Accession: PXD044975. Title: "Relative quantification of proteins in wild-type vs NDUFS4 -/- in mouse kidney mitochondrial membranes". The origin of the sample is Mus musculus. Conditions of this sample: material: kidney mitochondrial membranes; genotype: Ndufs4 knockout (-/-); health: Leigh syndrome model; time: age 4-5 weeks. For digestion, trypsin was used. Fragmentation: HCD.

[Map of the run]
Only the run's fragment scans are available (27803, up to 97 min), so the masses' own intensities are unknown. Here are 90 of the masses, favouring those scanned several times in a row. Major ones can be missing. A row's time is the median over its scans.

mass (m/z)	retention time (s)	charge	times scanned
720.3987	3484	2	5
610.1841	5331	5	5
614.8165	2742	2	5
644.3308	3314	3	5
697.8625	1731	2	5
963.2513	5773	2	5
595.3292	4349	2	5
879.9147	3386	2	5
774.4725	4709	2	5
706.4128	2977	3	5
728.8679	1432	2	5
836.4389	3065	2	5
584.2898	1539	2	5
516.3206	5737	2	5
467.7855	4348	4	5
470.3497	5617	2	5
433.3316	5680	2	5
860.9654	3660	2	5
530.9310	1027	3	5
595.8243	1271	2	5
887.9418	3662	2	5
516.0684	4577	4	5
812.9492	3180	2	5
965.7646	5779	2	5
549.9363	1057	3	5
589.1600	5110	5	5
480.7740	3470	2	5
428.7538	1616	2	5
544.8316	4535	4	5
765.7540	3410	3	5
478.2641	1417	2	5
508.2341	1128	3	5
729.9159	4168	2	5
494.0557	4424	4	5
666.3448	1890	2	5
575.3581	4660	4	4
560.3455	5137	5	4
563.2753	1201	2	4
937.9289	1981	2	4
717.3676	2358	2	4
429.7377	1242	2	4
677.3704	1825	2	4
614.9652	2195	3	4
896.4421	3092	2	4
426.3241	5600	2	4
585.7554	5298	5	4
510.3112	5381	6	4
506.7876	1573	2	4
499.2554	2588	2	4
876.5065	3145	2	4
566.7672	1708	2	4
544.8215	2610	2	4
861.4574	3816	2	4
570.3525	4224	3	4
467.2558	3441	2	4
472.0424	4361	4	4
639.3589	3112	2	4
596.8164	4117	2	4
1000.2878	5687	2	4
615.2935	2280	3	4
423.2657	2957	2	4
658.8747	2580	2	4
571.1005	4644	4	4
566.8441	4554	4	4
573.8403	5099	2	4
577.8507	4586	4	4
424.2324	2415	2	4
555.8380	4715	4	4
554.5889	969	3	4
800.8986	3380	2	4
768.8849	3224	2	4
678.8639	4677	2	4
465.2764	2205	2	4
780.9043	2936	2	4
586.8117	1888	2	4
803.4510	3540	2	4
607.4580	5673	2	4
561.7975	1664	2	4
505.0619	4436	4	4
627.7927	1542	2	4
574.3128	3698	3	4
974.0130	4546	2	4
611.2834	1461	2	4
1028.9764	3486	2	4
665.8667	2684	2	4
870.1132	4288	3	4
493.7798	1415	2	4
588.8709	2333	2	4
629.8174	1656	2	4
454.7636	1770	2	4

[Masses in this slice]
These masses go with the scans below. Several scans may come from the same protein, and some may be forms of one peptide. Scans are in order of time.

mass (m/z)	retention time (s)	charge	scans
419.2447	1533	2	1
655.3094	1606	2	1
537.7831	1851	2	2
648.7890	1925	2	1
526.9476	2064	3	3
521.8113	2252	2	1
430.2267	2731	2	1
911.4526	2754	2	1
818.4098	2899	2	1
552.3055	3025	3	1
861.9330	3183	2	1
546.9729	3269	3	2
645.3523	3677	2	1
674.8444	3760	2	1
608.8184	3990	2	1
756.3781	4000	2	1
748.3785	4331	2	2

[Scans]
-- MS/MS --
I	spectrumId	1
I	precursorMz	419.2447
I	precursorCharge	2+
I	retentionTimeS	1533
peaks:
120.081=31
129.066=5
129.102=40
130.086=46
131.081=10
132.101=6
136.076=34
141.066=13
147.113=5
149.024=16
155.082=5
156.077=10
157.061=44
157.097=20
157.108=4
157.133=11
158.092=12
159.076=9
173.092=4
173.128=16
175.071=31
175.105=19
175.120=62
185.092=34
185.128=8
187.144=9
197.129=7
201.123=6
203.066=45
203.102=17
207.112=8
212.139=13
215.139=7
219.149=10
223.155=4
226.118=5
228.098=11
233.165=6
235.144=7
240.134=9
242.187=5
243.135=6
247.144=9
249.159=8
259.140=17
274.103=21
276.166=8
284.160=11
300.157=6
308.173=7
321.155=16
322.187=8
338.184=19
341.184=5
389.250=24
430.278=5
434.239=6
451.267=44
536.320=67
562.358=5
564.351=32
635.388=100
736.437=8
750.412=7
Identified fragments: 175.120 is y1; 276.166 is y2; 389.250 is y3; 536.320 is y4; 635.388 is y5; 736.437 is y6; 203.102 is b2; 157.108 is y1-18; 158.092 is y1-17; 259.140 is y2-17; 185.092 is b2-18; 284.160 is b3-18; 175.105 is a2; 120.081 is imm. F
Likeliest peptide: TTVFITR - 99%

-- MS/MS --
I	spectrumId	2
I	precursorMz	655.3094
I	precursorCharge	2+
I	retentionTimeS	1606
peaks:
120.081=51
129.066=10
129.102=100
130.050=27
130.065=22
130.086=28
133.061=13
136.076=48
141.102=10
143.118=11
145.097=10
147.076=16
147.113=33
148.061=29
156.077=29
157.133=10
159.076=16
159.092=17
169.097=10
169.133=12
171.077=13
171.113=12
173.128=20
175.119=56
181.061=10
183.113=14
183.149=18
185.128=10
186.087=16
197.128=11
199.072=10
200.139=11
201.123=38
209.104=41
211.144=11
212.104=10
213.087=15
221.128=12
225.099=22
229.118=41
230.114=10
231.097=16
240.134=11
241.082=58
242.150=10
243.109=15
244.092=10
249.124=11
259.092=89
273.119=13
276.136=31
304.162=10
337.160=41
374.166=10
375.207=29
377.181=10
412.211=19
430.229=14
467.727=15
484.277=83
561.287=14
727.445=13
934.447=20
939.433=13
Identified fragments: 148.061 is y1; 276.136 is b2; 375.207 is b3; 561.287 is b4; 934.447 is b8; 467.727 is b8^2; 130.050 is y1-18; 259.092 is y2-18; 159.092 is imm. W
Likeliest peptide: M(ox)KVWTSGQVEE - 99%

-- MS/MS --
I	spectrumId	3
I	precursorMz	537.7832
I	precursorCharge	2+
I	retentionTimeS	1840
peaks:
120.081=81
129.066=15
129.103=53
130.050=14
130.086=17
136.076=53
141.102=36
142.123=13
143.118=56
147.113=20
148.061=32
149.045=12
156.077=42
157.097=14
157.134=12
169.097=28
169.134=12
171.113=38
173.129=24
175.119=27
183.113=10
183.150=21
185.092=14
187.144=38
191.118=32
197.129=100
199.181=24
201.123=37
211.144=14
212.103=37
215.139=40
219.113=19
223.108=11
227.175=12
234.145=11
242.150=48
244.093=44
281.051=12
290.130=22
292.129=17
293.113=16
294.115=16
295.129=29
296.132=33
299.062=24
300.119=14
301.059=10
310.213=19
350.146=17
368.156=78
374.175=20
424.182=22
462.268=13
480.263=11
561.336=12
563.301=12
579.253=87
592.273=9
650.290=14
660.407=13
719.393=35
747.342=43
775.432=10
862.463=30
Identified fragments: 156.077 is y1; 368.156 is y3; 579.253 is y5; 290.130 is y5^2; 650.290 is y6; 747.342 is y7; 374.175 is y7^2; 215.139 is b2; 350.146 is y3-18; 197.129 is b2-18; 310.213 is b3-18; 187.144 is a2; 424.182 is PNPD internal; 592.273 is PAPNPD internal
Likeliest peptide: ITLPAPNPDH - 99%

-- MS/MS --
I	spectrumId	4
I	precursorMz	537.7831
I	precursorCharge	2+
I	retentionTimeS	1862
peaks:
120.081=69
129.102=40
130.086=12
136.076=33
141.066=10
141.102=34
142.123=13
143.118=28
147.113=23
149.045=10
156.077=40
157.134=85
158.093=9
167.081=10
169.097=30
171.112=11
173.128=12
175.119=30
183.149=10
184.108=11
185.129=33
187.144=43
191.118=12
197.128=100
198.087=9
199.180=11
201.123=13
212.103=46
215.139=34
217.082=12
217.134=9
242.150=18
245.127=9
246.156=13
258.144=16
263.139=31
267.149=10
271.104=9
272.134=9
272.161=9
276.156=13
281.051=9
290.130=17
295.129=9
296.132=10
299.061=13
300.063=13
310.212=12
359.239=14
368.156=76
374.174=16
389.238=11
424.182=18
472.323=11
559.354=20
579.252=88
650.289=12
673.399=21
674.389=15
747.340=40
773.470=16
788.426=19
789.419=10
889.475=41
Same precursor as scan 3 and at about the same time. Recurring here: scan 3's b2, y1, y3, y5, y5^2, y6, y7 and y7^2.
Identified fragments: 156.077 is y1; 271.104 is y2; 368.156 is y3; 579.252 is y5; 290.130 is y5^2; 650.289 is y6; 747.340 is y7; 374.174 is y7^2; 215.139 is b2; 197.128 is b2-18; 310.212 is b3-18; 187.144 is a2; 424.182 is PNPD internal
Likeliest peptide: ITLPAPNPDH - 99%

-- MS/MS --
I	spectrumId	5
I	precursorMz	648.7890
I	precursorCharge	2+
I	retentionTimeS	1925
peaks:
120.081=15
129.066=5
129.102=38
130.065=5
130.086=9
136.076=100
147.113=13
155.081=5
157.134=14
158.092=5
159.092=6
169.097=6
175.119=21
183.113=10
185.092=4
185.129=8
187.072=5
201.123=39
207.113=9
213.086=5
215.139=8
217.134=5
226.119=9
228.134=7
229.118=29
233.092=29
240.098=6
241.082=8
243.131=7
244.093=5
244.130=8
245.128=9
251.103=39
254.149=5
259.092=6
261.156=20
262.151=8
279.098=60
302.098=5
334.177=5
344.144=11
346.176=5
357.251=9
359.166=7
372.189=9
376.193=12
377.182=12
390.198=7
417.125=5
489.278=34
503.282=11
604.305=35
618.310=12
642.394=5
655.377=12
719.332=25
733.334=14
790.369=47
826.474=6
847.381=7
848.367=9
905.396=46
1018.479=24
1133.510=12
Identified fragments: 175.119 is y1; 262.151 is y2; 376.193 is y3; 489.278 is y4; 604.305 is y5; 719.332 is y6; 790.369 is y7; 905.396 is y8; 1018.479 is y9; 1133.510 is y10; 279.098 is b2; 158.092 is y1-17; 359.166 is y3-17; 251.103 is a2; 187.072 is DA internal; 201.123 is DL-28 internal; 228.134 is IN internal; 229.118 is DL internal; 302.098 is DAD internal; 344.144 is DLD internal; 417.125 is DADD internal; 136.076 is imm. Y
Likeliest peptide: YDLDADDINSR - 99%

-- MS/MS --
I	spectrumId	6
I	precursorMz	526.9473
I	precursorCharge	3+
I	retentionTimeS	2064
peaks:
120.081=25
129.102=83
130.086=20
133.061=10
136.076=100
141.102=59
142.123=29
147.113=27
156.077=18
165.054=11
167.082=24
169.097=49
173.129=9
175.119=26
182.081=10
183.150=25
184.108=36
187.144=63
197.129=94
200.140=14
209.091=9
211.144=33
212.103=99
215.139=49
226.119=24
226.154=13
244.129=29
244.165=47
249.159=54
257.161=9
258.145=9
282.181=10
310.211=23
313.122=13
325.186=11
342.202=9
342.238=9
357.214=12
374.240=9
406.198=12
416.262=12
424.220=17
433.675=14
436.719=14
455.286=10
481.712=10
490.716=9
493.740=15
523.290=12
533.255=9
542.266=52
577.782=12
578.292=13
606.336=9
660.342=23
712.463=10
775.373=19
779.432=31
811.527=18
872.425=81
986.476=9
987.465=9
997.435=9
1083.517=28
Against scan 3, this peptide measures about 504.27 Da heavier. Shared peaks include that scan's b2. Moved by the same mass, divided by the ion's charge: scan 3's y1 to 660.342 (y6 here), y3 to 872.425 (y8 here), y5 to 1083.517 (y10 here), y5^2 to 542.266 (y10^2 here).
Identified fragments: 147.113 is y1; 424.220 is y4; 523.290 is y5; 660.342 is y6; 775.373 is y7; 872.425 is y8; 436.719 is y8^2; 986.476 is y9; 493.740 is y9^2; 1083.517 is y10; 542.266 is y10^2; 577.782 is y11^2; 215.139 is b2; 129.102 is y1-18; 130.086 is y1-17; 533.255 is y10-18^2; 197.129 is b2-18; 310.211 is b3-18; 187.144 is a2; 141.102 is PA-28 internal; 169.097 is PA internal; 183.150 is LP-28 internal; 184.108 is PN-28 internal; 211.144 is LP internal; 212.103 is PN internal; 282.181 is LPA internal; 136.076 is imm. Y
Likeliest peptide: ITLPAPNPDHVGGYK - 99%

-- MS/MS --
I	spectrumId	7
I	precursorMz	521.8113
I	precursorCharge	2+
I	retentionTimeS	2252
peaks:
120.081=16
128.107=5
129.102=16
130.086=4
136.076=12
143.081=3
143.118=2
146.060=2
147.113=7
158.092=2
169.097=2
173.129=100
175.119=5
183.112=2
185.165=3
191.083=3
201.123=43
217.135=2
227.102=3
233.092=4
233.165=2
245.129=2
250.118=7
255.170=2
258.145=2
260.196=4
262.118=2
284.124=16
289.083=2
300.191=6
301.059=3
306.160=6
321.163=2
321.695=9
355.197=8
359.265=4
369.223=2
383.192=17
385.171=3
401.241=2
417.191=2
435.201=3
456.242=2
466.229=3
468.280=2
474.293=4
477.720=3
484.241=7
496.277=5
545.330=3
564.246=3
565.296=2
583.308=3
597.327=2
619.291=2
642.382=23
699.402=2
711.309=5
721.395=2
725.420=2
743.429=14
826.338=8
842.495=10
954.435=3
Identified fragments: 147.113 is y1; 260.196 is y2; 359.265 is y3; 474.293 is y4; 545.330 is y5; 642.382 is y6; 321.695 is y6^2; 743.429 is y7; 842.495 is y8; 201.123 is b2; 300.191 is b3; 401.241 is b4; 129.102 is y1-18; 130.086 is y1-17; 725.420 is y7-18; 183.112 is b2-18; 173.129 is a2; 169.097 is PA internal; 284.124 is PAD internal; 383.192 is PADV internal; 385.171 is TPAD internal; 496.277 is PADVI internal
Likeliest peptide: SLVTPADVIK - 99%

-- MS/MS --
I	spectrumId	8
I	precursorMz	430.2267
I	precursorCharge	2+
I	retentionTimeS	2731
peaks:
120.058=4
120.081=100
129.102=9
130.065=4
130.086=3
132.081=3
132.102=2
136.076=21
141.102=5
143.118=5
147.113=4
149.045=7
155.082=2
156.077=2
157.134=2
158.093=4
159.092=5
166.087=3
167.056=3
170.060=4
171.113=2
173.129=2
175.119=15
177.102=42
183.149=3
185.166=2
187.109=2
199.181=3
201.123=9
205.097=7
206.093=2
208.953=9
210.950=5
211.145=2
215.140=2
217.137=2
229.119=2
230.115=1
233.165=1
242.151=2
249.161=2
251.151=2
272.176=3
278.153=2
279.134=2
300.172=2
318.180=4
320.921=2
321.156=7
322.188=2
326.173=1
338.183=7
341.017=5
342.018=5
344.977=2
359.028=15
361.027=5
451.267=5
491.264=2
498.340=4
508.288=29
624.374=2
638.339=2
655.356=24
Identified fragments: 175.119 is y1; 338.183 is y2; 451.267 is y3; 508.288 is y4; 655.356 is y5; 205.097 is b2; 158.093 is y1-17; 321.156 is y2-17; 491.264 is y4-17; 177.102 is a2; 143.118 is GL-28 internal; 171.113 is GL internal; 318.180 is FGL internal; 120.081 is imm. F; 136.076 is imm. Y
Likeliest peptide: GFFGLYR - 98%

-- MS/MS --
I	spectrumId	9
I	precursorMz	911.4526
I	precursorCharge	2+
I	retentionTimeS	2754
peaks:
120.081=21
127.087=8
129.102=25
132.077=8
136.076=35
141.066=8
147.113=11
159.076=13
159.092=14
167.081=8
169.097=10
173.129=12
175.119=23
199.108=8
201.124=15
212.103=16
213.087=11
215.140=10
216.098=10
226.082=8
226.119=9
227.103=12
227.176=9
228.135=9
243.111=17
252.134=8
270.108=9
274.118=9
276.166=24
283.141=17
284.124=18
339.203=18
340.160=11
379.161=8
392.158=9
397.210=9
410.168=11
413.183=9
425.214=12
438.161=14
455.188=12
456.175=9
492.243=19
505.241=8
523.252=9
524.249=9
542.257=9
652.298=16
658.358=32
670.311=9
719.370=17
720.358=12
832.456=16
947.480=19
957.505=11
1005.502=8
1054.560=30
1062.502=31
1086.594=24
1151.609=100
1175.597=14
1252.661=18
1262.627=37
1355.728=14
Identified fragments: 175.119 is y1; 276.166 is y2; 492.243 is y4; 719.370 is y6; 832.456 is y7; 947.480 is y8; 1062.502 is y9; 1175.597 is y10; 1262.627 is y11; 159.076 is b2; 141.066 is b2-18; 542.257 is b7-18; 228.135 is GGL internal
Likeliest peptide: GTSSGGLSIDDINLSETR - 90%

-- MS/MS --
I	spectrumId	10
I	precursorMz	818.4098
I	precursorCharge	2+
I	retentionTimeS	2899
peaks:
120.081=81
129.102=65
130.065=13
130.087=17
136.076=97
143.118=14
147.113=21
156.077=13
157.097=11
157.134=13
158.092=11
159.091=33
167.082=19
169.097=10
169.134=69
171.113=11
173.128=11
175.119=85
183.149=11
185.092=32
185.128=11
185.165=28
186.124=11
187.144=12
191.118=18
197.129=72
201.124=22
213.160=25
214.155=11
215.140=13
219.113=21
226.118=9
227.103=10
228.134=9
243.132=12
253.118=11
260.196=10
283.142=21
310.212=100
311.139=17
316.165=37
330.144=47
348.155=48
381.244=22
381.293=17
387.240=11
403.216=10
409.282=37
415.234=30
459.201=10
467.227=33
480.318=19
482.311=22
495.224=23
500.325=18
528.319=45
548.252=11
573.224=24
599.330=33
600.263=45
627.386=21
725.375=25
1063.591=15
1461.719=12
Identified fragments: 175.119 is y1; 1063.591 is y8; 725.375 is y11^2; 573.224 is b5; 1461.719 is b12; 158.092 is y1-17; 459.201 is y3-17; 136.076 is imm. Y; 159.091 is imm. W
Likeliest peptide: ADRDDYVIIVWDR - 90%

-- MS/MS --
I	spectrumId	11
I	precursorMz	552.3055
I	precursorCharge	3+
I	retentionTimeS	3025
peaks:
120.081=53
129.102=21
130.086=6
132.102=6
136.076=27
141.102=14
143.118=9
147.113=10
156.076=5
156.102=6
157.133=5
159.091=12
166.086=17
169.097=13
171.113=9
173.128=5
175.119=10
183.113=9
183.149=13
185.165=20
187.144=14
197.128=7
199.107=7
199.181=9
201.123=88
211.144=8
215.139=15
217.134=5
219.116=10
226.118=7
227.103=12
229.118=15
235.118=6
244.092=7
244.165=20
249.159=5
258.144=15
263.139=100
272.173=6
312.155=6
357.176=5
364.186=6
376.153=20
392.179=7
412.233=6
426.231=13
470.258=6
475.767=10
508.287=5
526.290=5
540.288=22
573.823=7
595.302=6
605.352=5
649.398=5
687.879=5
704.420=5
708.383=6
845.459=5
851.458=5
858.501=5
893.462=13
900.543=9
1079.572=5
Identified fragments: 166.086 is y1; 263.139 is y2; 364.186 is y3; 229.118 is b2; 376.153 is b3; 845.459 is b7; 1079.572 is b9; 540.288 is b9^2; 312.155 is b3-64; 687.879 is b12-18^2; 201.123 is a2; 171.113 is TP-28 internal; 187.144 is TI-28 internal; 197.128 is TI-18 internal; 199.107 is TP internal; 215.139 is TI internal; 235.118 is PH internal; 120.081 is imm. F
Likeliest peptide: DIM(ox)VTIRPHVLTPF - 99%

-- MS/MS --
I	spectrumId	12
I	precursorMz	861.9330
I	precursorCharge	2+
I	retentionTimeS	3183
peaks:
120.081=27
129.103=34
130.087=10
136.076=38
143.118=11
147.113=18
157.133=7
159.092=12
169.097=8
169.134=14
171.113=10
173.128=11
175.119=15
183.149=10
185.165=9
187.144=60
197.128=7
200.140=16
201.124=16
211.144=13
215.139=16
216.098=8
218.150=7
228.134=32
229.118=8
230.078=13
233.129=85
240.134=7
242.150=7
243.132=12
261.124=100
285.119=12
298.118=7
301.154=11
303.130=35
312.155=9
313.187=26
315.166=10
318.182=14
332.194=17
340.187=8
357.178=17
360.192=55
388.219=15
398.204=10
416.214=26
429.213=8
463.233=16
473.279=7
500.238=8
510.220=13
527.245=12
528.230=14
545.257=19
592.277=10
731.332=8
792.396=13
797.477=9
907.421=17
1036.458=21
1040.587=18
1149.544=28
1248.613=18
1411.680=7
Identified fragments: 147.113 is y1; 218.150 is y2; 332.194 is y3; 463.233 is y4; 592.277 is y5; 792.396 is y7; 907.421 is y8; 1036.458 is y9; 1149.544 is y10; 1248.613 is y11; 1411.680 is y12; 215.139 is b2; 129.103 is y1-18; 130.087 is y1-17; 200.140 is y2-18; 201.124 is y2-17; 315.166 is y3-17; 510.220 is y9-17^2; 197.128 is b2-18; 187.144 is a2; 360.192 is PYV internal; 473.279 is IPYV internal; 136.076 is imm. Y
Likeliest peptide: TIPYVLEDSLEMNAK - 99%

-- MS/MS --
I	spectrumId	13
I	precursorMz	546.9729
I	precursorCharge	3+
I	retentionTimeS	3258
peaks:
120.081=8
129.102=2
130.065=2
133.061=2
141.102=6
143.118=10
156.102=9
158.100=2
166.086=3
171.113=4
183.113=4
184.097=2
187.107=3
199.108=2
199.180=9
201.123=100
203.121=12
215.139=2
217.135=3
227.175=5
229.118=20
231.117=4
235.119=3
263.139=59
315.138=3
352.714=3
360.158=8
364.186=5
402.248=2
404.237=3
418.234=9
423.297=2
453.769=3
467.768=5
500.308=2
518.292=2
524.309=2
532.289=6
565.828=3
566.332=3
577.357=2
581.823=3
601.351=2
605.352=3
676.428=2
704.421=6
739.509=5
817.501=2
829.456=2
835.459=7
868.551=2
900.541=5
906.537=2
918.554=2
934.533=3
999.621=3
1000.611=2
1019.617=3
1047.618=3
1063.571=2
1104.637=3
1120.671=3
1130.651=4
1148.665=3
Compared with scan 11, this peptide measures about 16.00 Da lighter. Recurring here: that scan's b2, y1, y2 and y3. Moved by the same mass, divided by the ion's charge: scan 11's b3 to 360.158, b7 to 829.456, b9 to 1063.571, b9^2 to 532.289.
Identified fragments: 166.086 is y1; 263.139 is y2; 364.186 is y3; 229.118 is b2; 360.158 is b3; 829.456 is b7; 1063.571 is b9; 532.289 is b9^2; 581.823 is b10^2; 201.123 is a2; 171.113 is TP-28 internal; 199.108 is TP internal; 203.121 is MV-28 internal; 215.139 is TI internal; 231.117 is MV internal; 235.119 is PH internal; 120.081 is imm. F
Likeliest peptide: DIMVTIRPHVLTPF - 99%

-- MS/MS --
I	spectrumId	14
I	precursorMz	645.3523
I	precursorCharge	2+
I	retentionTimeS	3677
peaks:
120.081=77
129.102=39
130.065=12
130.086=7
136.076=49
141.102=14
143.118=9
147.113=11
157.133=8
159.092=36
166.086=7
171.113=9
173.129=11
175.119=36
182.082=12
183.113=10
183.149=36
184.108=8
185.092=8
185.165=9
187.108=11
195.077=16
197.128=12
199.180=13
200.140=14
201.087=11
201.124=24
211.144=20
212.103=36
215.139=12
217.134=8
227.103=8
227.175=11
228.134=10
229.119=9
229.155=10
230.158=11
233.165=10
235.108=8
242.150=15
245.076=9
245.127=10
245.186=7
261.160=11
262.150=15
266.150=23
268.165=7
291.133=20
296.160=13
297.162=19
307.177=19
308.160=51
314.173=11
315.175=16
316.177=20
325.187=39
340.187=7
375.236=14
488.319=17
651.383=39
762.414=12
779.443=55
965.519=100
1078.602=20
Identified fragments: 175.119 is y1; 262.150 is y2; 375.236 is y3; 488.319 is y4; 651.383 is y5; 779.443 is y6; 965.519 is y7; 1078.602 is y8; 212.103 is b2; 325.187 is b3; 245.127 is y2-17; 762.414 is y6-17; 195.077 is b2-17; 307.177 is b3-18; 308.160 is b3-17; 184.108 is a2; 173.129 is LS-28 internal; 183.113 is LS-18 internal; 183.149 is PL-28 internal; 199.180 is LL-28 internal; 201.124 is LS internal; 211.144 is PL internal; 227.175 is LL internal; 136.076 is imm. Y; 159.092 is imm. W
Likeliest peptide: NPLWQYLLSR - 99%

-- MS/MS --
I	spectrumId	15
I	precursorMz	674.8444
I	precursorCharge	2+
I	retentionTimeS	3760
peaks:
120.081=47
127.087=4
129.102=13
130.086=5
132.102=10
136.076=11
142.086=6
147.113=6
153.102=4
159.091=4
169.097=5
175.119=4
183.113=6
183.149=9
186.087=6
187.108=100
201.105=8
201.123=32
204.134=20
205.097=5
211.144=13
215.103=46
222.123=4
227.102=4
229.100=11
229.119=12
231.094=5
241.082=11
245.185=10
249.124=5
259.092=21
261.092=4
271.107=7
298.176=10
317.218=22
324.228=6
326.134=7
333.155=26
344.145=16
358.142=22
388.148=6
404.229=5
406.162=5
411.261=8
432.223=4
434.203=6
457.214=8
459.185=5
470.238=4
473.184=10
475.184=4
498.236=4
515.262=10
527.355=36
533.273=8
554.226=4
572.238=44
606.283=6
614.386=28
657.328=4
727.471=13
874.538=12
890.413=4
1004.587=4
Identified fragments: 132.102 is y1; 245.185 is y2; 205.097 is b2; 333.155 is b3; 432.223 is b4; 533.273 is b5; 890.413 is b8; 515.262 is b5-18; 404.229 is a4; 120.081 is imm. F
Likeliest peptide: FGQVTPMEVDIL - 90%

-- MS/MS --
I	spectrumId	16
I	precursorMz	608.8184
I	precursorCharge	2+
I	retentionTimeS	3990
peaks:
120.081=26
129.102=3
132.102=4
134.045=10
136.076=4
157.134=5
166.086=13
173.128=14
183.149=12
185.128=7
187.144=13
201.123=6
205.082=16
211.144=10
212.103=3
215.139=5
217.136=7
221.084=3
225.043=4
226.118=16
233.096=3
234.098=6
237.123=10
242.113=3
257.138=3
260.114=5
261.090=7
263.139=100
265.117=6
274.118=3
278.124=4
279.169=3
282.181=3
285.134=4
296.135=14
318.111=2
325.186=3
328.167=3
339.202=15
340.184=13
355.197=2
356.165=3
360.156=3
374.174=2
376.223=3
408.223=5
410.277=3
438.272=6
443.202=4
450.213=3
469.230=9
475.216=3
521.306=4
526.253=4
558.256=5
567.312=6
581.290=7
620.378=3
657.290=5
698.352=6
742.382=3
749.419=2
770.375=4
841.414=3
Identified fragments: 166.086 is y1; 263.139 is y2; 376.223 is y3; 185.128 is b2; 282.181 is b3; 841.414 is b8; 157.134 is a2; 318.111 is EGM internal; 340.184 is PLE internal; 469.230 is PLEE internal; 526.253 is PLEEG internal; 657.290 is PLEEGM internal; 120.081 is imm. F
Likeliest peptide: IAPLEEGMLPF - 99%

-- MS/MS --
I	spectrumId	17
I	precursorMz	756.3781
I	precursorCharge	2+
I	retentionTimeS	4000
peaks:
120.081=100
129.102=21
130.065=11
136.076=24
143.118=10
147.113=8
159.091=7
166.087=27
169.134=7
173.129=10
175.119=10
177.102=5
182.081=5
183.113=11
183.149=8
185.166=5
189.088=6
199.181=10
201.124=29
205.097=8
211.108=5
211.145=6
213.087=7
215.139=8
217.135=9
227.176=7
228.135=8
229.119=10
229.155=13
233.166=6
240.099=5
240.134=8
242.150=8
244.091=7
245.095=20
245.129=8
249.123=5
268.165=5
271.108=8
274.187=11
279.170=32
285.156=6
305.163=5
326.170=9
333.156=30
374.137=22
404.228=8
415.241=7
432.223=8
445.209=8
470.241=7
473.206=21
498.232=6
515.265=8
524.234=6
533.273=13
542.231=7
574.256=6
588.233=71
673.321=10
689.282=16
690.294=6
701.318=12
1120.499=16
Relative to scan 15, the neutral mass is about 163.07 Da heavier. Shared peaks include that scan's b2, b3, b4 and b5.
Identified fragments: 166.087 is y1; 279.170 is y2; 205.097 is b2; 333.156 is b3; 432.223 is b4; 533.273 is b5; 1120.499 is b10; 515.265 is b5-18; 177.102 is a2; 305.163 is a3; 404.228 is a4; 285.156 is GQV internal; 374.137 is PM(ox)E internal; 445.209 is VTPM(ox) internal; 473.206 is PM(ox)EV internal; 588.233 is PM(ox)EVD internal; 701.318 is PM(ox)EVDI internal; 120.081 is imm. F
Likeliest peptide: FGQVTPM(ox)EVDILF - 99%

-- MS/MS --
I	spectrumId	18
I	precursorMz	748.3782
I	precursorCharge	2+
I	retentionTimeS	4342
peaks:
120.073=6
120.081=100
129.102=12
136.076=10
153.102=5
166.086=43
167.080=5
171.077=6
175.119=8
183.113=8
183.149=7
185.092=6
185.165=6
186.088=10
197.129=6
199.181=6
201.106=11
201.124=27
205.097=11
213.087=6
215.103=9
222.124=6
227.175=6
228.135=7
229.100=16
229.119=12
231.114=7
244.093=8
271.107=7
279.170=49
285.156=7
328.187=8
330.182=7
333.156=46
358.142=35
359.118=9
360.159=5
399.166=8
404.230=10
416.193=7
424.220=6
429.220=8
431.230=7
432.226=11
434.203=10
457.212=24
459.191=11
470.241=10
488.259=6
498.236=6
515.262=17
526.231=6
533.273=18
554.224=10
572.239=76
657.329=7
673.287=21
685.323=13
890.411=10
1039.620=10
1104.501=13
Compared with scan 17, the neutral mass is about 16.00 Da lighter. The peaks in common include scan 17's b2, b3, b4, b5, y1 and y2. Shifted by that mass: that scan's b10 to 1104.501.
Identified fragments: 166.086 is y1; 279.170 is y2; 205.097 is b2; 333.156 is b3; 432.226 is b4; 533.273 is b5; 890.411 is b8; 1104.501 is b10; 515.262 is b5-18; 404.230 is a4; 285.156 is GQV internal; 328.187 is VDI internal; 358.142 is PME internal; 360.159 is MEV internal; 429.220 is VTPM internal; 457.212 is PMEV internal; 459.191 is TPME internal; 572.239 is PMEVD internal; 685.323 is PMEVDI internal; 120.081 is imm. F
Likeliest peptide: FGQVTPMEVDILF - 99%

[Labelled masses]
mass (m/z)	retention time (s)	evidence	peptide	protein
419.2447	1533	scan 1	TTVFITR	Mep1b
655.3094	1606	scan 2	M(ox)KVWTSGQVEE	Aqp1
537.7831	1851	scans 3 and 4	ITLPAPNPDH	Slc25a13
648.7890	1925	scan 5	YDLDADDINSR	Aqp1
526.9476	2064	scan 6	ITLPAPNPDHVGGYK	Slc25a13
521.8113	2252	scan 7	SLVTPADVIK	Slc25a13 (or a close relative)
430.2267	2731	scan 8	GFFGLYR	Slc25a13 (or a close relative)
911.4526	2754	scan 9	GTSSGGLSIDDINLSETR	Mep1b
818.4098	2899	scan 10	ADRDDYVIIVWDR	Mep1b
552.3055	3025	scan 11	DIM(ox)VTIRPHVLTPF	Slc25a13
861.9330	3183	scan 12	TIPYVLEDSLEMNAK	Mep1b
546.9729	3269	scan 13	DIMVTIRPHVLTPF	Slc25a13
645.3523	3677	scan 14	NPLWQYLLSR	Comtd1
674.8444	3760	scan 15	FGQVTPMEVDIL	Slc25a13
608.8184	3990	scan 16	IAPLEEGMLPF	Slc25a13
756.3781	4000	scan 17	FGQVTPM(ox)EVDILF	Slc25a13
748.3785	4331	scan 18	FGQVTPMEVDILF	Slc25a13

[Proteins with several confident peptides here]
- Scans 1, 9, 10 and 12: 4 peptides of Meprin A subunit beta (Mep1b, Q61847). These scans cover residues 75-89, 168-180, 410-427 and 560-566 of its 704 residues.
- Scans 2 and 5: 2 peptides of Aquaporin-1 (Aqp1, Q02013). These scans cover residues 242-263 of its 269 residues.
- Scans 3, 4, 6, 7, 8, 11, 13, 15, 16, 17 and 18: 8 peptides of Electrogenic aspartate/glutamate antiporter SLC25A13, mitochondrial (Slc25a13, Q9QXX4). These scans cover residues 185-198, 261-273, 293-303, 387-393, 537-546 and 628-642 of its 676 residues. 2 of the peptides could also come from a close relative.